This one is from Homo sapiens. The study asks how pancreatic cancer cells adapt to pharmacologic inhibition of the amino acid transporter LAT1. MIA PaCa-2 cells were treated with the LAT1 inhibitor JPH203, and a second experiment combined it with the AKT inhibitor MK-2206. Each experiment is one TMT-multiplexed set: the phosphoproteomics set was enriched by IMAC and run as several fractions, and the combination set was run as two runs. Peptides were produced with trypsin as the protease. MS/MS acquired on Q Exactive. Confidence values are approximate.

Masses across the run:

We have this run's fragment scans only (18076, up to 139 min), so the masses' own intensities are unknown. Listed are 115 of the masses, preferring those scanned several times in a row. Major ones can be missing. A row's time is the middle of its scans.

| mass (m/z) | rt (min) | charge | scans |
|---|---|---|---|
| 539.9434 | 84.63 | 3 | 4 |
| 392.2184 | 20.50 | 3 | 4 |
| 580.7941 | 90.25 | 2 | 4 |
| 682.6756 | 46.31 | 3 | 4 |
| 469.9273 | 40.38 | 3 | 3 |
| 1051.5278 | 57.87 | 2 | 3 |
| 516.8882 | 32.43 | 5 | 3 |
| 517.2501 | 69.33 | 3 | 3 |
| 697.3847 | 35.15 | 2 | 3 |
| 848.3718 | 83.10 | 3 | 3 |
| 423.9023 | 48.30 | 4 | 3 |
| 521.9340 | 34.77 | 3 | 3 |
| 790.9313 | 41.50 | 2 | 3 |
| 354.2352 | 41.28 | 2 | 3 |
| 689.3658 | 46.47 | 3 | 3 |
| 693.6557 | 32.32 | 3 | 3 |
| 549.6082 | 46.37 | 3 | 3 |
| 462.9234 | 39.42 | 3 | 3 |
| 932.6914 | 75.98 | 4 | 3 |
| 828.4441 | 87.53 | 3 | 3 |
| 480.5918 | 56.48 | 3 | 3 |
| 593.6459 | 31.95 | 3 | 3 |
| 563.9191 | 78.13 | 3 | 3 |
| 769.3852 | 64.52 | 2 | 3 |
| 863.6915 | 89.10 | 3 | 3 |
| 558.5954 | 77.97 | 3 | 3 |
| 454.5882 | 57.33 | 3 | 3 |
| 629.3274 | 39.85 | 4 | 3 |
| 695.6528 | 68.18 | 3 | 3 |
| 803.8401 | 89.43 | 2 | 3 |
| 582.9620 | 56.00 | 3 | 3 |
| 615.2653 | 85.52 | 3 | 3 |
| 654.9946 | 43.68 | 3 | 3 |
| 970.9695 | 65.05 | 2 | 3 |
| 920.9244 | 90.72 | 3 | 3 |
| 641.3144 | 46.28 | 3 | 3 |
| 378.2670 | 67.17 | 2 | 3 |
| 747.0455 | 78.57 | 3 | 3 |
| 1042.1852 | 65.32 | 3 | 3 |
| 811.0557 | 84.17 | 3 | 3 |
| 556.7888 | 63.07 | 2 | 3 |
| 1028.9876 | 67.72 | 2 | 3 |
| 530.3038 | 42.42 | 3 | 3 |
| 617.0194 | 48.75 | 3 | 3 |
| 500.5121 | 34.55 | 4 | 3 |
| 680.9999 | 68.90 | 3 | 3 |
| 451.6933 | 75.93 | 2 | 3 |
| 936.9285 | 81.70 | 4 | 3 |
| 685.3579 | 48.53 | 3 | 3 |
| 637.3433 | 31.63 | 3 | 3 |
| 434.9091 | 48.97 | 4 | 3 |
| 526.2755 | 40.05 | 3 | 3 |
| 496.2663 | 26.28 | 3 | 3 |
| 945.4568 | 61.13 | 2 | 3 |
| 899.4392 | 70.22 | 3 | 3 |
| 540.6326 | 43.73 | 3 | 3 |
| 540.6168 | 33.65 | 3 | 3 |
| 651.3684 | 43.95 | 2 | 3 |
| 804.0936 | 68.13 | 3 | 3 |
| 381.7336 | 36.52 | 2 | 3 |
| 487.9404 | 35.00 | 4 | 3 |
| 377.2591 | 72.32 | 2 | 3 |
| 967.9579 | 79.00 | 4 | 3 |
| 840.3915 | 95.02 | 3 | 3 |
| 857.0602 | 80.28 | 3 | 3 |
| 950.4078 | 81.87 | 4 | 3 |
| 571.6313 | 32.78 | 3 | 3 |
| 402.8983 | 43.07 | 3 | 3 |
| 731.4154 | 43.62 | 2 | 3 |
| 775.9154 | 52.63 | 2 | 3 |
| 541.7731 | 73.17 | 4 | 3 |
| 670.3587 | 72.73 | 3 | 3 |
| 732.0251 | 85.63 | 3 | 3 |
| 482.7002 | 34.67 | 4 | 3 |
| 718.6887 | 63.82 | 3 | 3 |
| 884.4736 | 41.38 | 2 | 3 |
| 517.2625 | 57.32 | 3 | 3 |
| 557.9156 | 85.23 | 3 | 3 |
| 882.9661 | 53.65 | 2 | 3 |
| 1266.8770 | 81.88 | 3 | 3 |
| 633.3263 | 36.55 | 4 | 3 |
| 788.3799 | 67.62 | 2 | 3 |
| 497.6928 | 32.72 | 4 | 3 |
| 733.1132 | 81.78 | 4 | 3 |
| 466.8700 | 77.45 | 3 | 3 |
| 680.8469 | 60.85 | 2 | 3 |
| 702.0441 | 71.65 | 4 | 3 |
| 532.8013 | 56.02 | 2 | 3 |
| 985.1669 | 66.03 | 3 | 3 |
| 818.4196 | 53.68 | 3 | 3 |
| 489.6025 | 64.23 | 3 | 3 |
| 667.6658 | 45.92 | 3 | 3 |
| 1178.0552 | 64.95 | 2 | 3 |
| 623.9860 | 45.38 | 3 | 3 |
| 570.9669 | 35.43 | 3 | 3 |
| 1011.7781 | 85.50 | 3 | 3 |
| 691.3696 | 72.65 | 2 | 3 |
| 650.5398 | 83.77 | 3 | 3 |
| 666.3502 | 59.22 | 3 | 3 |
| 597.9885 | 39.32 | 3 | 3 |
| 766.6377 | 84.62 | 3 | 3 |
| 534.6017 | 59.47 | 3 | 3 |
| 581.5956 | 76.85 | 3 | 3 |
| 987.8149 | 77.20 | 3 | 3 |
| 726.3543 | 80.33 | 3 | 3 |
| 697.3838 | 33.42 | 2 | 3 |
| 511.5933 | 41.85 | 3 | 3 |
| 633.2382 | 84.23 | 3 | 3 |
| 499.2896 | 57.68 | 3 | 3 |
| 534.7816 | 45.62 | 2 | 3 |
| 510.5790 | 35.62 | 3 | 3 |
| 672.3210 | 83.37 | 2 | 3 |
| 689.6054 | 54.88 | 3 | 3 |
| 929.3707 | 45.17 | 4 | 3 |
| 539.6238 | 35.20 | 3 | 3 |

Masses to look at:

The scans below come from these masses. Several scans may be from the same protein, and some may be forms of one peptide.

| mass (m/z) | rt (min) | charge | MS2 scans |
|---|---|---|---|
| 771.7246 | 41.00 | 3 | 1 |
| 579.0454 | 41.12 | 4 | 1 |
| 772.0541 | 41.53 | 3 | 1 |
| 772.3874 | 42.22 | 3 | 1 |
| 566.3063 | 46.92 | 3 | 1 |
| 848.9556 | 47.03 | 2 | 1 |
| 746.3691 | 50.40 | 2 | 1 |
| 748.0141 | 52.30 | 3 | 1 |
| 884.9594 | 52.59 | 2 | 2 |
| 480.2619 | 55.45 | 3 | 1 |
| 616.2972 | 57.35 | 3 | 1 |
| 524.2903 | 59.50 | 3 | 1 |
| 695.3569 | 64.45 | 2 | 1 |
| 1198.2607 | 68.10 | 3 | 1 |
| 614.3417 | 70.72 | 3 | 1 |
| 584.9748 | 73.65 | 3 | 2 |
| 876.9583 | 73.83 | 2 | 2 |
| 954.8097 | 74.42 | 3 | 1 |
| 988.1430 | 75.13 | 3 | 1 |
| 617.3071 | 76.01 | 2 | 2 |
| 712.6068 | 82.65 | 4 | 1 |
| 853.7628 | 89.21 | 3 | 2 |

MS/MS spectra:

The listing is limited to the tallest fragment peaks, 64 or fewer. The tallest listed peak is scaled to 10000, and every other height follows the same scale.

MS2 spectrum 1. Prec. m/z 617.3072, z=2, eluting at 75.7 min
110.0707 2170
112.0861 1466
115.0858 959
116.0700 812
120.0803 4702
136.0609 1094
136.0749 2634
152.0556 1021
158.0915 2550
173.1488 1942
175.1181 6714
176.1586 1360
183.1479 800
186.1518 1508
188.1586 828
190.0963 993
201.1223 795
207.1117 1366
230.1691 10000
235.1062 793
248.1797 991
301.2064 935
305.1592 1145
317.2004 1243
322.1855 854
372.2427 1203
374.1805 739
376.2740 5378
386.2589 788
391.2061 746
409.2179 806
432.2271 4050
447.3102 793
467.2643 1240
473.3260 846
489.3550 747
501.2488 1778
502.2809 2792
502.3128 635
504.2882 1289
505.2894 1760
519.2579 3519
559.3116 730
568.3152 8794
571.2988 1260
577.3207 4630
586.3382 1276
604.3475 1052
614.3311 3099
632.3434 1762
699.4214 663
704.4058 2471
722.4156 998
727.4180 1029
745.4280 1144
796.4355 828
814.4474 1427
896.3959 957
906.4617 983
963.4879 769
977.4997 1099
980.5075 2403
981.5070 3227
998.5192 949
Peak assignments: [(175.1181, "y1 +R"), (322.1855, "y2 +F"), (317.2004, "b1 +[TMT6plex]-S"), (432.2271, "b2 +D"), (519.2579, "b3 +S"), (632.3434, "b4 +L"), (745.4280, "b5 +L"), (158.0915, "y1-NH3"), (305.1592, "y2-NH3"), (391.2061, "y3-H3PO4"), (504.2882, "y4-H3PO4"), (704.4058, "y6-H3PO4"), (501.2488, "b3-H2O"), (614.3311, "b4-H2O"), (727.4180, "b5-H2O"), (814.4474, "b6-H3PO4"), (604.3475, "a4"), (568.3152, "p-H3PO4++"), (201.1223, "SL internal"), (112.0861, "imm. R-NH3"), (120.0803, "imm. F"), (230.1691, "tag ion")]
Candidates: {"[TMT6plex]-SDSLLS[Phospho]FR": "99%"}
From: Cdc42 effector protein 1 (CDC42EP1, Q00587)

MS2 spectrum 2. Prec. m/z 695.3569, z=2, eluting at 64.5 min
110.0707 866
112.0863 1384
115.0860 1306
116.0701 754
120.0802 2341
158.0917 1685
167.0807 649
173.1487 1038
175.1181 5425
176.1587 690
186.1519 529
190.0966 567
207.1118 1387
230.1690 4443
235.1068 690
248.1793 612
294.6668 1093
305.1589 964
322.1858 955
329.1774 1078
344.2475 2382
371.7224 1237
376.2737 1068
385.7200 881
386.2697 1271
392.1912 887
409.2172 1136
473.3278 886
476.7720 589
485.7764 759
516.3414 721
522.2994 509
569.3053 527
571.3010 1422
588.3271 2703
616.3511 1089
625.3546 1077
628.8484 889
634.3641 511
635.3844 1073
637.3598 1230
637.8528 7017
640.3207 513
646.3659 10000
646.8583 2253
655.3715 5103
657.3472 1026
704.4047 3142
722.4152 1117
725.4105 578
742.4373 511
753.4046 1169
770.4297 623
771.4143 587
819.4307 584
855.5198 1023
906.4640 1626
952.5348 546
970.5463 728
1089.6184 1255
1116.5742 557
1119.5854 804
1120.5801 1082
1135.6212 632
Relative to scan 1, this peptide measures about 156.10 Da heavier. Recurring here: that scan's y1 and y2. Moved by the same mass: scan 1's b2 to 588.3271 (b3 here).
Peak assignments: [(175.1181, "y1 +R"), (322.1858, "y2 +F"), (409.2172, "y3 +S"), (522.2994, "y4 +L"), (635.3844, "y5 +L"), (386.2697, "b1 +[TMT6plex]-R"), (588.3271, "b3 +SD"), (158.0917, "y1-NH3"), (305.1589, "y2-NH3"), (392.1912, "y3-NH3"), (704.4047, "y6-H3PO4"), (819.4307, "y7-H3PO4"), (906.4640, "y8-H3PO4"), (571.3010, "b3-NH3"), (657.3472, "b4-H3PO4"), (329.1774, "b4-H3PO4++"), (770.4297, "b5-H3PO4"), (385.7200, "b5-H3PO4++"), (970.5463, "b7-H3PO4"), (485.7764, "b7-H3PO4++"), (646.3659, "p-H3PO4++"), (207.1118, "SF-CO internal"), (235.1068, "SF internal"), (112.0863, "imm. R-NH3"), (120.0802, "imm. F"), (230.1690, "tag ion")]
Candidates: {"[TMT6plex]-RSDS[Phospho]LLSFR": "99%"}
From: Cdc42 effector protein 1 (CDC42EP1, Q00587)

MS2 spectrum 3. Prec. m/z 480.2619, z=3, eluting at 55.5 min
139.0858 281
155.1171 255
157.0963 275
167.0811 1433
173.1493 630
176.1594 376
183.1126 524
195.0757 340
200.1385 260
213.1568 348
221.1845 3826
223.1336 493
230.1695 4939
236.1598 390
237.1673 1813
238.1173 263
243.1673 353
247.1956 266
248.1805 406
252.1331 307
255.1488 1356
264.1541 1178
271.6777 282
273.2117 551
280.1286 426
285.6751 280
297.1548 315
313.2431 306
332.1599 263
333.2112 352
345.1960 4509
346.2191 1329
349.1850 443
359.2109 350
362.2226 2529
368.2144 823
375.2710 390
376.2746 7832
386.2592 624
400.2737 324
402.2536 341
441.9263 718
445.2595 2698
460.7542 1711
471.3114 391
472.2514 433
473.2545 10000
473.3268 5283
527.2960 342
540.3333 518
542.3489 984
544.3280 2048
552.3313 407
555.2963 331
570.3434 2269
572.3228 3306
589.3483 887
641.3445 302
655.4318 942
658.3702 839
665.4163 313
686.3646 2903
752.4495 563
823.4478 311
Peak assignments: [(376.2746, "y1 +K[TMT6plex]"), (473.3268, "y2 +P"), (237.1673, "y2++"), (345.1960, "b1 +[TMT6plex]-D"), (473.2545, "b2 +Q"), (572.3228, "b3 +V"), (686.3646, "b4 +N"), (542.3489, "y3-H3PO4"), (271.6777, "y3-H3PO4++"), (655.4318, "y4-H3PO4"), (555.2963, "b3-NH3"), (445.2595, "a2"), (544.3280, "a3"), (658.3702, "a4"), (230.1695, "tag ion")]
Candidates: {"[TMT6plex]-DQVNLS[Phospho]PK[TMT6plex]": "99%"}
From: Shugoshin 1 (SGO1, Q5FBB7)

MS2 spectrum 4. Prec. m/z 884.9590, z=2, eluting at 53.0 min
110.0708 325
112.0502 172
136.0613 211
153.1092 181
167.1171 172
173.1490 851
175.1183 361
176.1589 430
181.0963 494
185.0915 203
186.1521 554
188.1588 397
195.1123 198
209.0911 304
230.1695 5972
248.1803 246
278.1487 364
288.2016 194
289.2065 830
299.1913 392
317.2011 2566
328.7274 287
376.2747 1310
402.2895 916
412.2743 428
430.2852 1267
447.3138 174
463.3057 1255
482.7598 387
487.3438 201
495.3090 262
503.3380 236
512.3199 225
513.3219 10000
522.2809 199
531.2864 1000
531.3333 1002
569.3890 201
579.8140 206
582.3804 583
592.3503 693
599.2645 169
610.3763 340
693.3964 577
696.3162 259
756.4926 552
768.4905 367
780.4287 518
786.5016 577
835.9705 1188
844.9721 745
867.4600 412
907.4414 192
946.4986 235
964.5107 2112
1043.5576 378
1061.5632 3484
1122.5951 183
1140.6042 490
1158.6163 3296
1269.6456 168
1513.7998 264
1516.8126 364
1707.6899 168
Peak assignments: [(376.2747, "y1 +K[TMT6plex]"), (463.3057, "y2 +S"), (592.3503, "y3 +E"), (693.3964, "y4 +T"), (780.4287, "y5 +S"), (867.4600, "y6 +S"), (964.5107, "y7 +P"), (482.7598, "y7++"), (1061.5632, "y8 +P"), (531.2864, "y8++"), (1158.6163, "y9 +P"), (579.8140, "y9++"), (317.2011, "b1 +[TMT6plex]-S"), (430.2852, "b2 +L"), (946.4986, "y7-H2O"), (1043.5576, "y8-H2O"), (522.2809, "y8-H2O++"), (1140.6042, "y9-H2O"), (412.2743, "b2-H2O"), (513.3219, "b3-H3PO4"), (610.3763, "b4-H3PO4"), (289.2065, "a1"), (402.2895, "a2"), (835.9705, "p-H3PO4++"), (167.1171, "PP-CO internal"), (185.0915, "PS internal"), (195.1123, "PP internal"), (599.2645, "PPSSTE internal"), (230.1695, "tag ion")]
Candidates: {"[TMT6plex]-SLT[Phospho]PPPSSTESK[TMT6plex]": "99%"}
From: Transcription factor 20 (TCF20, Q9UGU0)

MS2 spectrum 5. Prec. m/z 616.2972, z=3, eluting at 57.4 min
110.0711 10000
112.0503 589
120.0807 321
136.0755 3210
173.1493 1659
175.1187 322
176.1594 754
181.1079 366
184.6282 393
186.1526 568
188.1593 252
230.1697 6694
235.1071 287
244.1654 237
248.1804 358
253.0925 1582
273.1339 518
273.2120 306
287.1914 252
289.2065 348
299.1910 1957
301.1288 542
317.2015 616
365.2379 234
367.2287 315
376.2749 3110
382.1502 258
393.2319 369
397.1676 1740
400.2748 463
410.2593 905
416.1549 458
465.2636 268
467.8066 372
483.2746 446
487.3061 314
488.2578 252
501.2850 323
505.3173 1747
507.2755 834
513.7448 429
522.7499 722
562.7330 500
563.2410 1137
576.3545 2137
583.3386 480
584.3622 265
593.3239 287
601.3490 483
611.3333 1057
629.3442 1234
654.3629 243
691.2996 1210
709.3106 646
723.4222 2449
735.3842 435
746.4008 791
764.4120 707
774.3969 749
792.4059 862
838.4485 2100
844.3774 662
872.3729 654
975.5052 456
Peak assignments: [(376.2749, "y1 +K[TMT6plex]"), (505.3173, "y2 +E"), (576.3545, "y3 +A"), (723.4222, "y4 +F"), (838.4485, "y5 +D"), (975.5052, "y6 +H"), (488.2578, "y6++"), (397.1676, "b1 +[TMT6plex]-S[Phospho]"), (709.3106, "b4 +PSQ"), (872.3729, "b5 +Y"), (562.7330, "b7++ +HD"), (487.3061, "y2-H2O"), (483.2746, "b3-H3PO4"), (563.2410, "b3-H2O"), (611.3333, "b4-H3PO4"), (691.2996, "b4-H2O"), (774.3969, "b5-H3PO4"), (513.7448, "b7-H3PO4++"), (844.3774, "a5"), (253.0925, "HD internal"), (273.1339, "YH-CO internal"), (301.1288, "YH internal"), (416.1549, "YHD internal"), (110.0711, "imm. H"), (120.0807, "imm. F"), (136.0755, "imm. Y"), (230.1697, "tag ion")]
Candidates: {"[TMT6plex]-S[Phospho]PSQYHDFAEK[TMT6plex]": "99%"}
From: Transcription factor 20 (TCF20, Q9UGU0)

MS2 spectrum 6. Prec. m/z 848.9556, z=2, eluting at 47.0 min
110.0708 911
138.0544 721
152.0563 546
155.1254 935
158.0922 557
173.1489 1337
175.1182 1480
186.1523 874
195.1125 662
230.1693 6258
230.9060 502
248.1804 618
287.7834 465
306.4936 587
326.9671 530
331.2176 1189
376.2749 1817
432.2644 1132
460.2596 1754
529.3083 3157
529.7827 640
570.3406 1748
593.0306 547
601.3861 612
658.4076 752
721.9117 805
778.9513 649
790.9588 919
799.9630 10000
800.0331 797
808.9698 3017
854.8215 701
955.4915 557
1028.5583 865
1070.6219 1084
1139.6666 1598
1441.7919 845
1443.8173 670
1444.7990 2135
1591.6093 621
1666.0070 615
Peak assignments: [(175.1182, "y1 +R"), (529.3083, "y5"), (331.2176, "b1 +[TMT6plex]-T"), (460.2596, "b2 +E"), (158.0922, "y1-NH3"), (1139.6666, "y9-H3PO4"), (570.3406, "y9-H3PO4++"), (1070.6219, "b6-H3PO4"), (799.9630, "p-H3PO4++"), (230.1693, "tag ion")]
Candidates: {"[TMT6plex]-TEPSK[TMT6plex]S[Phospho]PGSLR": "80%", "[TMT6plex]-TEPS[Phospho]K[TMT6plex]SPGSLR": "20%"}
Positional isomers that this scan does not fully resolve.
From: Transcription factor 20 (TCF20, Q9UGU0)

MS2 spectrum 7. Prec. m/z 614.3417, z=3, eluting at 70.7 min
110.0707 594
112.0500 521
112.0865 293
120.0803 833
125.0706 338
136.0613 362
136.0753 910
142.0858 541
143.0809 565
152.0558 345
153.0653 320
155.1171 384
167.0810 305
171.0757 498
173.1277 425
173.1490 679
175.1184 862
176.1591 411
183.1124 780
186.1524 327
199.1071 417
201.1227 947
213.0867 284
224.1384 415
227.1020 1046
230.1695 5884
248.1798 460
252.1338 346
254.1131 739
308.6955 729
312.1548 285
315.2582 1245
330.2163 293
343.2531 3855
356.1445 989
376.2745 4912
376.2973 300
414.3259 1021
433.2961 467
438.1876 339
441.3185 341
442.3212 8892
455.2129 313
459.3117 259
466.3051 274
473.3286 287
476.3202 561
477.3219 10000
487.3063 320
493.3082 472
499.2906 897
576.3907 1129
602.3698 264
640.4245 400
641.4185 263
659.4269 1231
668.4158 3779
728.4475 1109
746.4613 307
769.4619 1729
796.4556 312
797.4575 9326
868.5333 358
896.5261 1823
Peak assignments: [(376.2745, "y1 +K[TMT6plex]"), (477.3219, "y2 +T"), (576.3907, "y3 +V"), (343.2531, "b1 +[TMT6plex]-L"), (442.3212, "b2 +V"), (668.4158, "b4 +PE"), (797.4575, "b5 +E"), (896.5261, "b6 +V"), (459.3117, "y2-H2O"), (659.4269, "y4-H3PO4"), (330.2163, "y4-H3PO4++"), (746.4613, "y5-H3PO4"), (315.2582, "a1"), (414.3259, "a2"), (640.4245, "a4"), (769.4619, "a5"), (868.5333, "a6"), (173.1277, "VT-CO internal"), (183.1124, "VT-H2O internal"), (199.1071, "PE-CO internal"), (201.1227, "VT internal"), (227.1020, "PE internal"), (356.1445, "PEE internal"), (455.2129, "VPEE internal"), (230.1695, "tag ion")]
Candidates: {"[TMT6plex]-LVPEEVTST[Phospho]VTK[TMT6plex]": "90%", "[TMT6plex]-LVPEEVTS[Phospho]TVTK[TMT6plex]": "5%"}
Positional isomers that this scan does not fully resolve.
From: Centromere protein C (CENPC, Q03188)

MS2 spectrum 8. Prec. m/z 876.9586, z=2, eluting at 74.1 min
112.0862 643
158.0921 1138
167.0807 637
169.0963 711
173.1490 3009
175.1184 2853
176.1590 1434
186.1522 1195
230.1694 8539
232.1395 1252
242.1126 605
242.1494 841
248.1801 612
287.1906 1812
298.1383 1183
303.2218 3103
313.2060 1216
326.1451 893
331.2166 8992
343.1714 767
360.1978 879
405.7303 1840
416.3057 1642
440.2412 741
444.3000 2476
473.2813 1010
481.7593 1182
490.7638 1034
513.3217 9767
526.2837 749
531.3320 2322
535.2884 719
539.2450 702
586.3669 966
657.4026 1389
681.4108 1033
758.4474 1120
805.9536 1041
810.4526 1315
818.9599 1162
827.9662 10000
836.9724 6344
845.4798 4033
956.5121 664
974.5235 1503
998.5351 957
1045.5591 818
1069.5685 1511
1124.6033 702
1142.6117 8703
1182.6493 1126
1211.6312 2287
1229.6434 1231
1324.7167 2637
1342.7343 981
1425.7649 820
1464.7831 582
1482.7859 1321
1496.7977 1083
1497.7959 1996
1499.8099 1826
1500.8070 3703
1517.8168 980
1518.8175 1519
Peak assignments: [(175.1184, "y1 +R"), (232.1395, "y2 +G"), (360.1978, "y3 +Q"), (473.2813, "y4 +L"), (586.3669, "y5 +L"), (657.4026, "y6 +A"), (758.4474, "y7 +T"), (845.4798, "y8 +S"), (974.5235, "y9 +E"), (1045.5591, "y10 +A"), (1142.6117, "y11 +P"), (331.2166, "b1 +[TMT6plex]-T"), (444.3000, "b2 +I"), (158.0921, "y1-NH3"), (343.1714, "y3-NH3"), (956.5121, "y9-H2O"), (1124.6033, "y11-H2O"), (1211.6312, "y12-H3PO4"), (1324.7167, "y13-H3PO4"), (513.3217, "b3-H3PO4"), (681.4108, "b5-H3PO4"), (810.4526, "b6-H3PO4"), (998.5351, "b8-H3PO4"), (1069.5685, "b9-H3PO4"), (1182.6493, "b10-H3PO4"), (303.2218, "a1"), (416.3057, "a2"), (827.9662, "p-H3PO4++"), (169.0963, "PA internal"), (242.1494, "LQ internal"), (298.1383, "PAE internal"), (112.0862, "imm. R-NH3"), (230.1694, "tag ion")]
Candidates: {"[TMT6plex]-TIS[Phospho]PAESTALLQGR": "99%"}
From: Centromere protein C (CENPC, Q03188)

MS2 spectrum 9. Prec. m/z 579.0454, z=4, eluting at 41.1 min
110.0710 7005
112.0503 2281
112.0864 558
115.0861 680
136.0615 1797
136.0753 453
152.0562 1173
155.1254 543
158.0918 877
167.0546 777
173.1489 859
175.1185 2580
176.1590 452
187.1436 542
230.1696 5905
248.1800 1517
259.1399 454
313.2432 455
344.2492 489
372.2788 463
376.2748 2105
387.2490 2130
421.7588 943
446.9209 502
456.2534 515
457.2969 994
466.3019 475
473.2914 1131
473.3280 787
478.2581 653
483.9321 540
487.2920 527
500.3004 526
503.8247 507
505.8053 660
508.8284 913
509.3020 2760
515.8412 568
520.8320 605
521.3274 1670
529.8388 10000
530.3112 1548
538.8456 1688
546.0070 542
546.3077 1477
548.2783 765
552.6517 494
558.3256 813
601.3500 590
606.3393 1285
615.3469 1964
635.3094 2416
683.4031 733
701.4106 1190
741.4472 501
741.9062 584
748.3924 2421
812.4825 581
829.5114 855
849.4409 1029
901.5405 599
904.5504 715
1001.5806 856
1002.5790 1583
Peak assignments: [(175.1185, "y1 +R"), (548.2783, "y5"), (635.3094, "y6 +S"), (748.3924, "y7 +L"), (849.4409, "y8 +T"), (387.2490, "b3++ +[TMT6plex]-K[TMT6plex]AD"), (158.0918, "y1-NH3"), (259.1399, "y2-NH3"), (421.7588, "b4-H3PO4++"), (558.3256, "b7-H3PO4++"), (615.3469, "b8-H3PO4++"), (110.0710, "imm. H"), (112.0864, "imm. R-NH3"), (230.1696, "tag ion")]
Candidates: {"[TMT6plex]-K[TMT6plex]ADS[Phospho]VSSNHTLSSNATR": "80%", "[TMT6plex]-K[TMT6plex]ADSVS[Phospho]SNHTLSSNATR": "10%", "[TMT6plex]-K[TMT6plex]ADSVSS[Phospho]NHTLSSNATR": "5%"}
Positional isomers that this scan does not fully resolve.
From: Neurotensin receptor type 1 (NTSR1, P30989)

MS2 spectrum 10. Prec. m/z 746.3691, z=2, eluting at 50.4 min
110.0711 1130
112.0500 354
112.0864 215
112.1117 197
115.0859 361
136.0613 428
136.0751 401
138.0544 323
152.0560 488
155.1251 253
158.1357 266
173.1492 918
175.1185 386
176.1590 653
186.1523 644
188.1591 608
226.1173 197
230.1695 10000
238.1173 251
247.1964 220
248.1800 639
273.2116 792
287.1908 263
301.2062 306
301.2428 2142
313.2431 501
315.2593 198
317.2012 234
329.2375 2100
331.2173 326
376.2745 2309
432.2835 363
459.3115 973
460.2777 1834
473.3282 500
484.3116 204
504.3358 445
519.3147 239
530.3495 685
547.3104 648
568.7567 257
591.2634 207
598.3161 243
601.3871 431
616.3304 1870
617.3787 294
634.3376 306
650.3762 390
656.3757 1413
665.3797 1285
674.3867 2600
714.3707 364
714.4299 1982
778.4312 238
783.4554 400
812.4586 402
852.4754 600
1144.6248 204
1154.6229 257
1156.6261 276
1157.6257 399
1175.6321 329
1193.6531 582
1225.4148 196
Peak assignments: [(376.2745, "y1 +K[TMT6plex]"), (778.4312, "y5"), (329.2375, "b1 +[TMT6plex]-V"), (460.2777, "b2 +M"), (547.3104, "b3 +S"), (459.3115, "y2-CH4SO"), (530.3495, "y3-CH4SO"), (617.3787, "y4-CH4SO"), (714.4299, "y5-CH4SO"), (616.3304, "b4-H3PO4"), (301.2428, "a1"), (432.2835, "a2"), (519.3147, "a3"), (714.3707, "p-CH4SO++"), (230.1695, "tag ion")]
Candidates: {"[TMT6plex]-VMSS[Phospho]PSAM[Oxidation]K[TMT6plex]": "90%", "[TMT6plex]-VMSSPS[Phospho]AM[Oxidation]K[TMT6plex]": "5%"}
Positional isomers that this scan does not fully resolve.
From: BRCA1-associated RING domain protein 1 (BARD1, Q99728)

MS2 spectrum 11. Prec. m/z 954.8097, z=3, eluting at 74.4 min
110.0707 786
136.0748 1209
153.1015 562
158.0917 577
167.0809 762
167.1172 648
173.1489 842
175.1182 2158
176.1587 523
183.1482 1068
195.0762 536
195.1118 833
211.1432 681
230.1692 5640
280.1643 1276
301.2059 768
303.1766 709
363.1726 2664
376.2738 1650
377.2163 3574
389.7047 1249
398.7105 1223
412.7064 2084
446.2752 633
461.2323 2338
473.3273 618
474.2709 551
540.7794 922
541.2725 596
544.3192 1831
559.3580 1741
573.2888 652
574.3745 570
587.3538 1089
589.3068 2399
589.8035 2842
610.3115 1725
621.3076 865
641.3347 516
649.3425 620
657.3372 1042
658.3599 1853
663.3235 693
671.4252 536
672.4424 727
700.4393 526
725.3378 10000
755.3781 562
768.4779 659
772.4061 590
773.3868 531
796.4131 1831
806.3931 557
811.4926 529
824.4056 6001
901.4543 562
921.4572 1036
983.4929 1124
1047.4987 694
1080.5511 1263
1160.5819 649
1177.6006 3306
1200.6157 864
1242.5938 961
Peak assignments: [(175.1182, "y1 +R"), (303.1766, "y2 +Q"), (544.3192, "y4 +QI"), (658.3599, "y5 +N"), (772.4061, "y6 +N"), (1047.4987, "y8 +M[Oxidation]Q"), (621.3076, "y10++ +PP"), (301.2059, "b1 +[TMT6plex]-A"), (610.3115, "b4 +GHD"), (725.3378, "b5 +D"), (363.1726, "b5++"), (824.4056, "b6 +V"), (412.7064, "b6++"), (921.4572, "b7 +P"), (461.2323, "b7++"), (158.0917, "y1-NH3"), (641.3347, "y5-NH3"), (755.3781, "y6-NH3"), (983.4929, "y8-CH4SO"), (1080.5511, "y9-CH4SO"), (1177.6006, "y10-CH4SO"), (589.3068, "y10-CH4SO++"), (806.3931, "b6-H2O"), (1200.6157, "b10-H3PO4"), (649.3425, "b11-H3PO4++"), (796.4131, "a6"), (167.1172, "PP-CO internal"), (183.1482, "PL-CO internal"), (195.1118, "PP internal"), (211.1432, "PL internal"), (110.0707, "imm. H"), (230.1692, "tag ion"), (589.8035, "y10-CH4SO++ isotope")]
Candidates: {"[TMT6plex]-AGHDDVPPLS[Phospho]PLLPPM[Oxidation]QNNQIQR": "99%"}
From: Suppressor of cytokine signaling 6 (SOCS6, O14544)

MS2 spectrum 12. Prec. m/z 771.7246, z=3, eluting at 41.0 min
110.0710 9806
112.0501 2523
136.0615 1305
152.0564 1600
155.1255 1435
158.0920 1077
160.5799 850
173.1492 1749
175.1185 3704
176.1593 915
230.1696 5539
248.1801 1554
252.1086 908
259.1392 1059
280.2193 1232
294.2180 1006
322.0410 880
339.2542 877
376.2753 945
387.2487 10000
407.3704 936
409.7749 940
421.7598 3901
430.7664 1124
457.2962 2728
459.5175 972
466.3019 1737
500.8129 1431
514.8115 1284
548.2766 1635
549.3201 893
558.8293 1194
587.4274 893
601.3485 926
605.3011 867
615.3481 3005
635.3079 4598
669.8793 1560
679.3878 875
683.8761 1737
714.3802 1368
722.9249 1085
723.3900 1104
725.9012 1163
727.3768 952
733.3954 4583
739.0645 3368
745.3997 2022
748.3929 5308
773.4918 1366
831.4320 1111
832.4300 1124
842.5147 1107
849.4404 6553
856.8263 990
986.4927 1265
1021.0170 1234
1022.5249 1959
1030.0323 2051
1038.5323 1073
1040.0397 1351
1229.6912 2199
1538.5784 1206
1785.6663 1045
Peak assignments: [(175.1185, "y1 +R"), (548.2766, "y5"), (635.3079, "y6 +S"), (748.3929, "y7 +L"), (849.4404, "y8 +T"), (986.4927, "y9 +H"), (587.4274, "b1 +[TMT6plex]-K[TMT6plex]"), (294.2180, "b1++"), (773.4918, "b3 +AD"), (387.2487, "b3++"), (158.0920, "y1-NH3"), (259.1392, "y2-NH3"), (831.4320, "y8-H2O"), (842.5147, "b4-H3PO4"), (421.7598, "b4-H3PO4++"), (1022.5249, "b5-NH3"), (514.8115, "b6-H3PO4++"), (1229.6912, "b8-H3PO4"), (615.3481, "b8-H3PO4++"), (683.8761, "b9-H3PO4++"), (739.0645, "p-H3PO4+++"), (252.1086, "NH internal"), (110.0710, "imm. H"), (230.1696, "tag ion"), (832.4300, "y8-H2O isotope")]
Candidates: {"[TMT6plex]-K[TMT6plex]ADS[Phospho]VSSNHTLSSNATR": "80%", "[TMT6plex]-K[TMT6plex]ADSVS[Phospho]SNHTLSSNATR": "15%"}
Positional isomers that this scan does not fully resolve.
From: Neurotensin receptor type 1 (NTSR1, P30989)

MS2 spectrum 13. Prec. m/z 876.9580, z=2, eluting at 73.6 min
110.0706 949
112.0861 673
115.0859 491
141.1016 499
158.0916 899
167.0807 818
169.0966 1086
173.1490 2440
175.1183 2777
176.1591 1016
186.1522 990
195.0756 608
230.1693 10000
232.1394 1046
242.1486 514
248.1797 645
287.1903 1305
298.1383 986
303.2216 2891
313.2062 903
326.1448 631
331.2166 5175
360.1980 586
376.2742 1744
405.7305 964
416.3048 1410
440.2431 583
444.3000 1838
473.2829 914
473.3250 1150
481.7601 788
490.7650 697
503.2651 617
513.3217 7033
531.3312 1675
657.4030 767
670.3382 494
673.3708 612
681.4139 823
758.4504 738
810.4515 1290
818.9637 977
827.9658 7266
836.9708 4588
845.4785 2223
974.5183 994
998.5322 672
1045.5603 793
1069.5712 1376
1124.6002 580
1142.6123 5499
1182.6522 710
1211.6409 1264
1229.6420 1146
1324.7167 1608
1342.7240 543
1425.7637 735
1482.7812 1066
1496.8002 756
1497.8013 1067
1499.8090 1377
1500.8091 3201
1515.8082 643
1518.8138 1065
The same precursor as scan 8. Shared peaks include scan 8's y3, y4, y6, y7, y8, y9, y10 and y11.
Peak assignments: [(175.1183, "y1 +R"), (232.1394, "y2 +G"), (360.1980, "y3 +Q"), (473.2829, "y4 +L"), (657.4030, "y6 +AL"), (758.4504, "y7 +T"), (845.4785, "y8 +S"), (974.5183, "y9 +E"), (1045.5603, "y10 +A"), (1142.6123, "y11 +P"), (331.2166, "b1 +[TMT6plex]-T"), (444.3000, "b2 +I"), (158.0916, "y1-NH3"), (1124.6002, "y11-H2O"), (1211.6409, "y12-H3PO4"), (1324.7167, "y13-H3PO4"), (513.3217, "b3-H3PO4"), (681.4139, "b5-H3PO4"), (810.4515, "b6-H3PO4"), (998.5322, "b8-H3PO4"), (1069.5712, "b9-H3PO4"), (1182.6522, "b10-H3PO4"), (303.2216, "a1"), (416.3048, "a2"), (827.9658, "p-H3PO4++"), (141.1016, "PA-CO internal"), (169.0966, "PA internal"), (242.1486, "LQ internal"), (298.1383, "PAE internal"), (112.0861, "imm. R-NH3"), (230.1693, "tag ion")]
Candidates: {"[TMT6plex]-TIS[Phospho]PAESTALLQGR": "99%"}
From: Centromere protein C (CENPC, Q03188)

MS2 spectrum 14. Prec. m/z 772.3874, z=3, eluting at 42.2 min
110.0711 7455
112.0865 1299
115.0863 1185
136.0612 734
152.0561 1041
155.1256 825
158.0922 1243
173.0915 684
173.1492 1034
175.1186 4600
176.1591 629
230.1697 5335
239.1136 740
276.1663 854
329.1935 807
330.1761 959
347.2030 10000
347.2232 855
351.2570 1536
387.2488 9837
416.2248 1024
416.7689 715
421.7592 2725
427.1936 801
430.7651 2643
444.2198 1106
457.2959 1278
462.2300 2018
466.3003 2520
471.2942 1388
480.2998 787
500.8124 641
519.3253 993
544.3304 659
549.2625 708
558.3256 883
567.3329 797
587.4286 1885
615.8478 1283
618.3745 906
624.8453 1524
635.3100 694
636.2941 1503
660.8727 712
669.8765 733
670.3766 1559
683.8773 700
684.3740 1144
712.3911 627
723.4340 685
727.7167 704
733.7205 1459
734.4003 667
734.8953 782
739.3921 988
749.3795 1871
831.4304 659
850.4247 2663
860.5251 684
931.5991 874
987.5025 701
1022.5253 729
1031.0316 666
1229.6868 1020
Peak assignments: [(175.1186, "y1 +R"), (276.1663, "y2 +T"), (347.2030, "y3 +A"), (462.2300, "y4 +N[Deamidated]"), (549.2625, "y5 +S"), (636.2941, "y6 +S"), (749.3795, "y7 +L"), (587.4286, "b1 +[TMT6plex]-K[TMT6plex]"), (387.2488, "b3++ +AD"), (860.5251, "b4 +S"), (430.7651, "b4++"), (480.2998, "b5++ +V"), (567.3329, "b7++ +SS"), (158.0922, "y1-NH3"), (329.1935, "y3-H2O"), (330.1761, "y3-NH3"), (444.2198, "y4-H2O"), (421.7592, "b4-H2O++"), (471.2942, "b5-H2O++"), (558.3256, "b7-H2O++"), (1229.6868, "b8-H2O"), (683.8773, "b9-H2O++"), (684.3740, "b9-NH3++"), (734.4003, "b10-H3PO4++"), (739.3921, "p-H3PO4+++"), (173.0915, "AT internal"), (110.0711, "imm. H"), (112.0865, "imm. R-NH3"), (230.1697, "tag ion"), (734.8953, "b10-H3PO4++ isotope")]
Candidates: {"[TMT6plex]-K[TMT6plex]ADSVSSNHT[Phospho]LSSN[Deamidated]ATR picked at isotope +1": "90%"}
From: Neurotensin receptor type 1 (NTSR1, P30989)

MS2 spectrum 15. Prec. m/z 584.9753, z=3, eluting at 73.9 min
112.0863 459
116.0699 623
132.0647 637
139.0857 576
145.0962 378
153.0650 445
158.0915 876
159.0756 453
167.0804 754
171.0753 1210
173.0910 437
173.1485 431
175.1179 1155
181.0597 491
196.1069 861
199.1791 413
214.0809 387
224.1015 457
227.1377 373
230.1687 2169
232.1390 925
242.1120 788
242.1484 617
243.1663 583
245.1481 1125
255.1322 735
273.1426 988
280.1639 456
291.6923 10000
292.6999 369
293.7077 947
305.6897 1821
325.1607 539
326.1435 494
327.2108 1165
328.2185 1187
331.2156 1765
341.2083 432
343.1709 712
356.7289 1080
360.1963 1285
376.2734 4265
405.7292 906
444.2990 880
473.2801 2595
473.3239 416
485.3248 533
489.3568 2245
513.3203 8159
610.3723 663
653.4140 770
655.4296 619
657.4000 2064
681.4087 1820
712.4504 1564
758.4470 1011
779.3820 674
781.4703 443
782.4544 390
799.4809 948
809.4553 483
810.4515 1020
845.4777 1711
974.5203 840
The same neutral mass as scan 8, in a different charge state and at about the same time. The peaks in common include that scan's y1, y2, y3, y4, y6, y7, y8 and y9.
Peak assignments: [(175.1179, "y1 +R"), (232.1390, "y2 +G"), (360.1963, "y3 +Q"), (473.2801, "y4 +L"), (657.4000, "y6 +AL"), (758.4470, "y7 +T"), (845.4777, "y8 +S"), (974.5203, "y9 +E"), (331.2156, "b1 +[TMT6plex]-T"), (444.2990, "b2 +I"), (779.3820, "b5 +S[Phospho]PA"), (158.0915, "y1-NH3"), (343.1709, "y3-NH3"), (513.3203, "b3-H3PO4"), (610.3723, "b4-H3PO4"), (681.4087, "b5-H3PO4"), (810.4515, "b6-H3PO4"), (112.0863, "imm. R-NH3"), (230.1687, "tag ion")]
Candidates: {"[TMT6plex]-TIS[Phospho]PAESTALLQGR": "99%"}
From: Centromere protein C (CENPC, Q03188)

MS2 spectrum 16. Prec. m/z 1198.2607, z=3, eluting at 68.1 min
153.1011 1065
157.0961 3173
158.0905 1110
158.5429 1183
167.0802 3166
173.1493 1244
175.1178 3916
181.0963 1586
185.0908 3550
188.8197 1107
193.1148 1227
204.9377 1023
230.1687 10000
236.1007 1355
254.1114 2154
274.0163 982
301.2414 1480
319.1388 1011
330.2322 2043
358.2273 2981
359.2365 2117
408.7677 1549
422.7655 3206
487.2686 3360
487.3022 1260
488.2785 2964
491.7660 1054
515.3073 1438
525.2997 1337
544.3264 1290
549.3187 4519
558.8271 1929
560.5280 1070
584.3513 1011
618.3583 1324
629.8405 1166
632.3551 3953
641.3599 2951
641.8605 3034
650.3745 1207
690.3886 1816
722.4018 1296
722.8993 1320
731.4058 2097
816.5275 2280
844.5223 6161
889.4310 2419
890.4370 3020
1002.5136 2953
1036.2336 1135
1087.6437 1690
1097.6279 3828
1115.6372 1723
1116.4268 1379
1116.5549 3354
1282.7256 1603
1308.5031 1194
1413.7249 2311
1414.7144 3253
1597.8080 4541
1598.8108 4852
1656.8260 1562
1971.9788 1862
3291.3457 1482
Peak assignments: [(175.1178, "y1 +R"), (359.2365, "y3 +AI"), (488.2785, "y4 +E"), (889.4310, "y8"), (1002.5136, "y9 +L"), (1116.5549, "y10 +N"), (1413.7249, "y13 +PSL"), (1597.8080, "y15 +PS"), (358.2273, "b1 +[TMT6plex]-Q"), (487.2686, "b2 +E"), (844.5223, "b3 +K[TMT6plex]"), (422.7655, "b3++"), (1115.6372, "b6 +PSS"), (158.0905, "y1-NH3"), (1097.6279, "b6-H2O"), (549.3187, "b6-H2O++"), (641.3599, "b8-H3PO4++"), (1656.8260, "b11-CH4SO"), (330.2322, "a1"), (816.5275, "a3"), (1087.6437, "a6"), (157.0961, "PS-CO internal"), (167.0802, "PS-H2O internal"), (185.0908, "PS internal"), (487.3022, "EK[TMT6plex] internal"), (525.2997, "PSLNL internal"), (230.1687, "tag ion"), (641.8605, "b8-H3PO4++ isotope"), (1598.8108, "y15 isotope")]
Candidates: {"[TMT6plex]-QEK[TMT6plex]PSSPS[Phospho]PM[Oxidation]PSSTPSPSLNLGNTEEAIR": "35%", "[TMT6plex]-QEK[TMT6plex]PSS[Phospho]PSPM[Oxidation]PSSTPSPSLNLGNTEEAIR": "35%", "[TMT6plex]-QEK[TMT6plex]PS[Phospho]SPSPM[Oxidation]PSSTPSPSLNLGNTEEAIR": "10%", "[TMT6plex]-QEK[TMT6plex]PSSPSPM[Oxidation]PSST[Phospho]PSPSLNLGNTEEAIR": "5%"}
Positional isomers that this scan does not fully resolve.
From: Caveolae-associated protein 2 (CAVIN2, O95810)

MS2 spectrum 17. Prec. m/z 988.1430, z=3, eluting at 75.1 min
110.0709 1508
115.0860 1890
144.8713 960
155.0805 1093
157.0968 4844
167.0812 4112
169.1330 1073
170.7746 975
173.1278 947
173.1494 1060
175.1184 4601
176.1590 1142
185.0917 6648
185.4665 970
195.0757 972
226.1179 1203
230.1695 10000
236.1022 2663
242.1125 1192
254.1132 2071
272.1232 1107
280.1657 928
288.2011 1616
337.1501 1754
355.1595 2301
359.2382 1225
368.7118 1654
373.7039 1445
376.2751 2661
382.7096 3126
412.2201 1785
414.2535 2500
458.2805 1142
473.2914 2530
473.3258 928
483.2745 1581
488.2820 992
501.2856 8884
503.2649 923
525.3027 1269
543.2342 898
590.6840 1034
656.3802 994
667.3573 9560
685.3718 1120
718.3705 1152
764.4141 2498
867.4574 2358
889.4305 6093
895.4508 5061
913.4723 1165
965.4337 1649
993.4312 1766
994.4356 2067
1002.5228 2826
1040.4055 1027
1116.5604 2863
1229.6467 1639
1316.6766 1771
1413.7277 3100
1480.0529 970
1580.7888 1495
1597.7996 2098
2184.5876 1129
Peak assignments: [(175.1184, "y1 +R"), (288.2011, "y2 +I"), (359.2382, "y3 +A"), (488.2820, "y4 +E"), (718.3705, "y6 +TE"), (889.4305, "y8 +GN"), (1002.5228, "y9 +L"), (1116.5604, "y10 +N"), (1229.6467, "y11 +L"), (1316.6766, "y12 +S"), (1413.7277, "y13 +P"), (1597.7996, "y15 +PS"), (414.2535, "b2 +[TMT6plex]-PS"), (501.2856, "b3 +S"), (993.4312, "b7"), (1580.7888, "y15-NH3"), (483.2745, "b3-H2O"), (667.3573, "b5-H3PO4"), (764.4141, "b6-H3PO4"), (895.4508, "b7-H3PO4"), (473.2914, "a3"), (965.4337, "a7"), (157.0968, "SP-CO internal"), (167.0812, "SP-H2O internal"), (185.0917, "SP internal"), (254.1132, "SSP-H2O internal"), (272.1232, "SSP internal"), (412.2201, "PSLN internal"), (525.3027, "PSLNL internal"), (230.1695, "tag ion"), (994.4356, "b7 isotope")]
Candidates: {"[TMT6plex]-PSSPS[Phospho]PMPSSTPSPSLNLGNTEEAIR": "95%"}
From: Caveolae-associated protein 2 (CAVIN2, O95810)

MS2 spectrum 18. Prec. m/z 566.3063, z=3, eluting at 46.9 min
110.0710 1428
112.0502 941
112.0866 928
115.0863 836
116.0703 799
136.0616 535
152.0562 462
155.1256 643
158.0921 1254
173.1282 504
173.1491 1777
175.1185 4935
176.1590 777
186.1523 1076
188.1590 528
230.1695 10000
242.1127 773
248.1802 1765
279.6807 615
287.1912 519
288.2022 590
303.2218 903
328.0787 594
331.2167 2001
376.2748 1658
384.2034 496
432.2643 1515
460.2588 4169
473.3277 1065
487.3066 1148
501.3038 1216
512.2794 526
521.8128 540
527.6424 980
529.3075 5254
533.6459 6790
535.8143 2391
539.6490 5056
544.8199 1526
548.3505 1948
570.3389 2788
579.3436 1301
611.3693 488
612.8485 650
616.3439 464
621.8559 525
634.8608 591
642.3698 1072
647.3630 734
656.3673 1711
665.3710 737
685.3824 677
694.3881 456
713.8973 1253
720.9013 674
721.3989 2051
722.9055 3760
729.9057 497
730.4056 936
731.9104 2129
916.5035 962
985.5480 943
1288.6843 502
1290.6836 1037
Peak assignments: [(175.1185, "y1 +R"), (288.2022, "y2 +L"), (529.3075, "y5 +PGS"), (331.2167, "b1 +[TMT6plex]-T"), (460.2588, "b2 +E"), (501.3038, "b5++ +PSK[TMT6plex]"), (158.0921, "y1-NH3"), (512.2794, "y5-NH3"), (521.8128, "y8-H3PO4++"), (570.3389, "y9-H3PO4++"), (634.8608, "y10-H3PO4++"), (535.8143, "b6-H3PO4++"), (612.8485, "b8-H3PO4++"), (656.3673, "b9-H3PO4++"), (303.2218, "a1"), (533.6459, "p-H3PO4+++"), (242.1127, "PGS internal"), (112.0866, "imm. R-NH3"), (230.1695, "tag ion")]
Candidates: {"[TMT6plex]-TEPSK[TMT6plex]S[Phospho]PGSLR": "65%", "[TMT6plex]-TEPS[Phospho]K[TMT6plex]SPGSLR": "35%"}
Positional isomers that this scan does not fully resolve.
From: Transcription factor 20 (TCF20, Q9UGU0)

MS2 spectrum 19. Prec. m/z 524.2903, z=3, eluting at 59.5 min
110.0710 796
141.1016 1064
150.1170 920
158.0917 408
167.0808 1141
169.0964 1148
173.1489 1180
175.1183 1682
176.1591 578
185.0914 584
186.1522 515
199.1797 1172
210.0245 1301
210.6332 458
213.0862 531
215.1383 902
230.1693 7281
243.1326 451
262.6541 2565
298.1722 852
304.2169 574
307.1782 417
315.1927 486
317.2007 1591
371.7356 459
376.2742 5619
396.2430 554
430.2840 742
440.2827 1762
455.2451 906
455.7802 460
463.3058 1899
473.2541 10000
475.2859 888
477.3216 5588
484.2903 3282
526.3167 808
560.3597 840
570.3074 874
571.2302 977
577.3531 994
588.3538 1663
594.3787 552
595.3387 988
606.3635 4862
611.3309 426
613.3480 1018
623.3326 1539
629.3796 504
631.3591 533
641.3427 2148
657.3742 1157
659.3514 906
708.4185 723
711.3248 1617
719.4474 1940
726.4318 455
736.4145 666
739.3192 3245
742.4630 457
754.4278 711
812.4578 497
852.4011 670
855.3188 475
Peak assignments: [(376.2742, "y1 +K[TMT6plex]"), (477.3216, "y2 +T"), (606.3635, "y3 +E"), (719.4474, "y4 +I"), (317.2007, "b1 +[TMT6plex]-S"), (571.2302, "b3 +SS[Phospho]"), (739.3192, "b5 +PA"), (852.4011, "b6 +L"), (588.3538, "y3-H2O"), (473.2541, "b3-H3PO4"), (570.3074, "b4-H3PO4"), (641.3427, "b5-H3PO4"), (754.4278, "b6-H3PO4"), (711.3248, "a5"), (141.1016, "PA-CO internal"), (169.0964, "PA internal"), (215.1383, "IE-CO internal"), (243.1326, "IE internal"), (230.1693, "tag ion")]
Candidates: {"[TMT6plex]-SSS[Phospho]PALIETK[TMT6plex]": "70%", "[TMT6plex]-SS[Phospho]SPALIETK[TMT6plex]": "25%"}
Positional isomers that this scan does not fully resolve.
From: Adenylate cyclase type 3 (ADCY3, O60266)

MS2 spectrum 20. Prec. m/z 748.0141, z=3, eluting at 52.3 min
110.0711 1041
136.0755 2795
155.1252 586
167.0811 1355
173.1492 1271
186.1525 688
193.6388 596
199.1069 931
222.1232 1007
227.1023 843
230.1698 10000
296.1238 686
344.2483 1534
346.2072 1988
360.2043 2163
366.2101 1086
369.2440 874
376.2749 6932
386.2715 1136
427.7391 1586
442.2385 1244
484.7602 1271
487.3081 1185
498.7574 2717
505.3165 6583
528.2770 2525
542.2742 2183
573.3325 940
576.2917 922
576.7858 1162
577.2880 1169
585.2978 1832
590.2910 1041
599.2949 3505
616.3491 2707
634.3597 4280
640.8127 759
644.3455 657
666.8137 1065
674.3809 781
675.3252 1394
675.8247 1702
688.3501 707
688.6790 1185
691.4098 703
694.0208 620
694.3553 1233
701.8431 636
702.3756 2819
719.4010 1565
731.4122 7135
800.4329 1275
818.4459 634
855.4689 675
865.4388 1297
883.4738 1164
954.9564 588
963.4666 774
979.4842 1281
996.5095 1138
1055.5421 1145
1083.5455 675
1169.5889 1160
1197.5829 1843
Peak assignments: [(376.2749, "y1 +K[TMT6plex]"), (505.3165, "y2 +E"), (634.3597, "y3 +E"), (731.4122, "y4 +P"), (366.2101, "y4++"), (386.2715, "b1 +[TMT6plex]-R"), (193.6388, "b1++"), (719.4010, "b4 +FGE"), (360.2043, "b4++"), (996.5095, "b6 +YN"), (498.7574, "b6++"), (1083.5455, "b7 +S"), (542.2742, "b7++"), (1197.5829, "b8 +N"), (599.2949, "b8++"), (487.3081, "y2-H2O"), (616.3491, "y3-H2O"), (800.4329, "y5-H3PO4"), (573.3325, "b3-NH3"), (702.3756, "b4-NH3"), (865.4388, "b5-NH3"), (979.4842, "b6-NH3"), (590.2910, "b8-H2O++"), (691.4098, "a4"), (1055.5421, "a7"), (1169.5889, "a8"), (199.1069, "PE-CO internal"), (227.1023, "PE internal"), (136.0755, "imm. Y"), (230.1698, "tag ion")]
Candidates: {"[TMT6plex]-RFGEYNSNM[Oxidation]S[Phospho]PEEK[TMT6plex]": "99%"}
From: Nucleolar protein 14 (NOP14, P78316)

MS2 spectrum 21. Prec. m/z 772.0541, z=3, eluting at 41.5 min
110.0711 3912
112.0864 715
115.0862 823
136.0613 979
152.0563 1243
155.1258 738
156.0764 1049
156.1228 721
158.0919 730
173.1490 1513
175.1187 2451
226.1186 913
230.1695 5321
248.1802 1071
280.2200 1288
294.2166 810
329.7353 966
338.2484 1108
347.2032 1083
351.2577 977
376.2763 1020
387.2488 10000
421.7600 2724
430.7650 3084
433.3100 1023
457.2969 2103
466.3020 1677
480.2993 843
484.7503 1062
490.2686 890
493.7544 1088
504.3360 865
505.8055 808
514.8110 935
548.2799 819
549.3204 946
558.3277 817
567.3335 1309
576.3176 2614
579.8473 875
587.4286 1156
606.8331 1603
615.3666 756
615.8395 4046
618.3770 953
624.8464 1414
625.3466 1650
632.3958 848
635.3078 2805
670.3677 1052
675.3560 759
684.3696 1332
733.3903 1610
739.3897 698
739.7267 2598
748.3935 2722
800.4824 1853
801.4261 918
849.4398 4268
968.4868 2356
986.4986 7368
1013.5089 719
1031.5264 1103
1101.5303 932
Peak assignments: [(175.1187, "y1 +R"), (347.2032, "y3 +AT"), (548.2799, "y5 +SN"), (635.3078, "y6 +S"), (748.3935, "y7 +L"), (849.4398, "y8 +T"), (986.4986, "y9 +H"), (493.7544, "y9++"), (1101.5303, "y10 +N[Deamidated]"), (587.4286, "b1 +[TMT6plex]-K[TMT6plex]"), (294.2166, "b1++"), (329.7353, "b2++ +A"), (387.2488, "b3++ +D"), (430.7650, "b4++ +S"), (480.2993, "b5++ +V"), (158.0919, "y1-NH3"), (968.4868, "y9-H2O"), (484.7503, "y9-H2O++"), (421.7600, "b4-H2O++"), (514.8110, "b6-H2O++"), (558.3277, "b7-H3PO4++"), (615.8395, "b8-H3PO4++"), (684.3696, "b9-H3PO4++"), (739.3897, "p-H3PO4+++"), (110.0711, "imm. H"), (112.0864, "imm. R-NH3"), (230.1695, "tag ion")]
Candidates: {"[TMT6plex]-K[TMT6plex]ADSVSS[Phospho]N[Deamidated]HTLSSNATR": "90%"}
From: Neurotensin receptor type 1 (NTSR1, P30989)

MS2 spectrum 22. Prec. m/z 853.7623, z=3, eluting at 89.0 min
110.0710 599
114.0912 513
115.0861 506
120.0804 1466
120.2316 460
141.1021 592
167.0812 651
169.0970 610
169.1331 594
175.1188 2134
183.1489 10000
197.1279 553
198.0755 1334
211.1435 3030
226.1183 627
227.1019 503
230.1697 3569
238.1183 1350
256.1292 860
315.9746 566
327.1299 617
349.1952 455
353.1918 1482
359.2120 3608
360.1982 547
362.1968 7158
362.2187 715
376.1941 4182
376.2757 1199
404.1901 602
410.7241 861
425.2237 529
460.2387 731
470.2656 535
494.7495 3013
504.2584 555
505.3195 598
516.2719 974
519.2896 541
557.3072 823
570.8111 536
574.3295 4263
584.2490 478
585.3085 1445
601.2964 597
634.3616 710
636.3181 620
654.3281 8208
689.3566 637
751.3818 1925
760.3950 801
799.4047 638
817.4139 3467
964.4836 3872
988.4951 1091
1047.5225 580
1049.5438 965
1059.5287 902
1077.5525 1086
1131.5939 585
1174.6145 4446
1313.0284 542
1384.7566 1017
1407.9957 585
Peak assignments: [(175.1188, "y1 +R"), (360.1982, "y3 +GQ"), (574.3295, "y5 +TI"), (689.3566, "y6 +D"), (760.3950, "y7 +A"), (817.4139, "y8 +G"), (964.4836, "y9 +F"), (1174.6145, "y11 +PL"), (1384.7566, "y13 +PI"), (359.2120, "b1 +[TMT6plex]-E"), (585.3085, "b3 +PE"), (799.4047, "y8-H2O"), (654.3281, "b4-H3PO4"), (751.3818, "b5-H3PO4"), (557.3072, "a3"), (141.1021, "PA-CO internal"), (169.0970, "PA internal"), (183.1489, "PI-CO internal"), (211.1435, "PI internal"), (227.1019, "PE internal"), (238.1183, "PAS-H2O internal"), (256.1292, "PAS internal"), (601.2964, "PLFGAD internal"), (120.0804, "imm. F"), (230.1697, "tag ion")]
Candidates: {"[TMT6plex]-EPES[Phospho]PPASAPIPLFGADTIGQR": "99%"}
From: Tetratricopeptide repeat protein 28 (TTC28, Q96AY4)

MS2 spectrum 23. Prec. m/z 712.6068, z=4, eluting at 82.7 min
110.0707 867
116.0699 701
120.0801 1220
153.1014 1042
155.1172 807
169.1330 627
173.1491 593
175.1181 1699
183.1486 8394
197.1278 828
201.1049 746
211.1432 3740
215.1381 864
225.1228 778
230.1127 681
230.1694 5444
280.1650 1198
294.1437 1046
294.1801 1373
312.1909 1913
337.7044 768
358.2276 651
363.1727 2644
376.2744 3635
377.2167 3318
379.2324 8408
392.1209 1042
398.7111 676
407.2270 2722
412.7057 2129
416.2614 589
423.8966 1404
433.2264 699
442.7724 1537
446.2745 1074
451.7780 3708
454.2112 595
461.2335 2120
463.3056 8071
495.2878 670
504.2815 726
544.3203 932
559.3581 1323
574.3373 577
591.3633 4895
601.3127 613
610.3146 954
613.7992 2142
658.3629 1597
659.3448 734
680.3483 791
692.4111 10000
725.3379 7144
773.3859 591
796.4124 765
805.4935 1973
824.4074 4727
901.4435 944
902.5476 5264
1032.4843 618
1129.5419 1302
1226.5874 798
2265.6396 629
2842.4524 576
Compared with scan 11, the neutral mass is about 15.01 Da lighter. Shared peaks include scan 11's b5, b5++, b6, b6++, b7++, y1, y4 and y5. Shifted by that mass, divided by the ion's charge: scan 11's y8 to 1032.4843, y10++ to 613.7992.
Peak assignments: [(175.1181, "y1 +R"), (416.2614, "y3 +IQ"), (544.3203, "y4 +Q"), (658.3629, "y5 +N"), (773.3859, "y6 +N[Deamidated]"), (901.4435, "y7 +Q"), (1032.4843, "y8 +M"), (1129.5419, "y9 +P"), (1226.5874, "y10 +P"), (613.7992, "y10++"), (358.2276, "b2 +[TMT6plex]-AG"), (495.2878, "b3 +H"), (610.3146, "b4 +D"), (725.3379, "b5 +D"), (363.1727, "b5++"), (824.4074, "b6 +V"), (412.7057, "b6++"), (461.2335, "b7++ +P"), (796.4124, "a6"), (294.1801, "VPP internal"), (454.2112, "PPMQ internal"), (110.0707, "imm. H"), (230.1694, "tag ion")]
Candidates: {"[TMT6plex]-AGHDDVPPLS[Phospho]PLLPPMQN[Deamidated]NQIQR": "70%", "[TMT6plex]-AGHDDVPPLS[Phospho]PLLPPMQNN[Deamidated]QIQR": "15%"}
From: Suppressor of cytokine signaling 6 (SOCS6, O14544)

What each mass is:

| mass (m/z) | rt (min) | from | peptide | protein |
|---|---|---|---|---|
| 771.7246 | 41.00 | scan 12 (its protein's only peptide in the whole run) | [TMT6plex]-K[TMT6plex]ADS[Phospho]VSSNHTLSSNATR (site uncertain) | NTSR1 (rests on one peptide) |
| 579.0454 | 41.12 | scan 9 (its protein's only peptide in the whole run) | [TMT6plex]-K[TMT6plex]ADS[Phospho]VSSNHTLSSNATR (site uncertain) | NTSR1 (rests on one peptide) |
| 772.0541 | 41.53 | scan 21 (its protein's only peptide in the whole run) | [TMT6plex]-K[TMT6plex]ADSVSS[Phospho]N[Deamidated]HTLSSNATR | NTSR1 (rests on one peptide) |
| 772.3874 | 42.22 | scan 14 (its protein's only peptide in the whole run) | [TMT6plex]-K[TMT6plex]ADSVSSNHT[Phospho]LSSN[Deamidated]ATR picked at isotope +1 | NTSR1 (rests on one peptide) |
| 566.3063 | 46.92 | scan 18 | [TMT6plex]-TEPSK[TMT6plex]S[Phospho]PGSLR (site uncertain) | TCF20 |
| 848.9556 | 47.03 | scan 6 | [TMT6plex]-TEPSK[TMT6plex]S[Phospho]PGSLR (site uncertain) | TCF20 |
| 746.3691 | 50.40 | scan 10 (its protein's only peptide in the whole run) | [TMT6plex]-VMSS[Phospho]PSAM[Oxidation]K[TMT6plex] (site uncertain) | BARD1 (rests on one peptide) |
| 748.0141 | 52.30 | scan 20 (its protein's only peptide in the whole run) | [TMT6plex]-RFGEYNSNM[Oxidation]S[Phospho]PEEK[TMT6plex] | NOP14 (rests on one peptide) |
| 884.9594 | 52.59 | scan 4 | [TMT6plex]-SLT[Phospho]PPPSSTESK[TMT6plex] | TCF20 |
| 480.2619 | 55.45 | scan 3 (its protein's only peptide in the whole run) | [TMT6plex]-DQVNLS[Phospho]PK[TMT6plex] | SGO1 (rests on one peptide) |
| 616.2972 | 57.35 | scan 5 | [TMT6plex]-S[Phospho]PSQYHDFAEK[TMT6plex] | TCF20 |
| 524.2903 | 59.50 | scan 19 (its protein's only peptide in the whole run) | [TMT6plex]-SSS[Phospho]PALIETK[TMT6plex] (site uncertain) | ADCY3 (rests on one peptide) |
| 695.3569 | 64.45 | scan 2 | [TMT6plex]-RSDS[Phospho]LLSFR | CDC42EP1 |
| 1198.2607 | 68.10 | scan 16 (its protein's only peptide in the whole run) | [TMT6plex]-QEK[TMT6plex]PSSPS[Phospho]PM[Oxidation]PSSTPSPSLNLGNTEEAIR (site uncertain) | CAVIN2 (rests on one peptide) |
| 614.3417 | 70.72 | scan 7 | [TMT6plex]-LVPEEVTST[Phospho]VTK[TMT6plex] (site uncertain) | CENPC |
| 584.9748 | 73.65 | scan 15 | [TMT6plex]-TIS[Phospho]PAESTALLQGR | CENPC |
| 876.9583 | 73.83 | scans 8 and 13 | [TMT6plex]-TIS[Phospho]PAESTALLQGR | CENPC |
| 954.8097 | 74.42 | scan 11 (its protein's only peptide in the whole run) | [TMT6plex]-AGHDDVPPLS[Phospho]PLLPPM[Oxidation]QNNQIQR | SOCS6 (rests on one peptide) |
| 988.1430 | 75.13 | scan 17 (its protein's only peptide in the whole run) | [TMT6plex]-PSSPS[Phospho]PMPSSTPSPSLNLGNTEEAIR | CAVIN2 (rests on one peptide) |
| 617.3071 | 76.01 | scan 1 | [TMT6plex]-SDSLLS[Phospho]FR | CDC42EP1 |
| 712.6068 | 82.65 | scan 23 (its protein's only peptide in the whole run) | [TMT6plex]-AGHDDVPPLS[Phospho]PLLPPMQN[Deamidated]NQIQR (uncertain) | SOCS6 (rests on one peptide) |
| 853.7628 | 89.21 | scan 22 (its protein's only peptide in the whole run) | [TMT6plex]-EPES[Phospho]PPASAPIPLFGADTIGQR | TTC28 (rests on one peptide) |

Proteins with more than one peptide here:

- Scans 1 and 2: 2 peptides of Cdc42 effector protein 1 (CDC42EP1, Q00587). These scans cover residues 189-197 of its 391 residues.
- Scans 4, 5, 6 and 18: 3 peptides of Transcription factor 20 (TCF20, Q9UGU0). These scans cover residues 696-706, 1005-1015 and 1669-1680 of its 1960 residues.
- Scans 7, 8, 13 and 15: 2 peptides of Centromere protein C (CENPC, Q03188). These scans cover residues 331-344 and 508-519 of its 943 residues.
- Scans 16 and 17: 2 peptides of Caveolae-associated protein 2 (CAVIN2, O95810). These scans cover residues 20-48 of its 425 residues.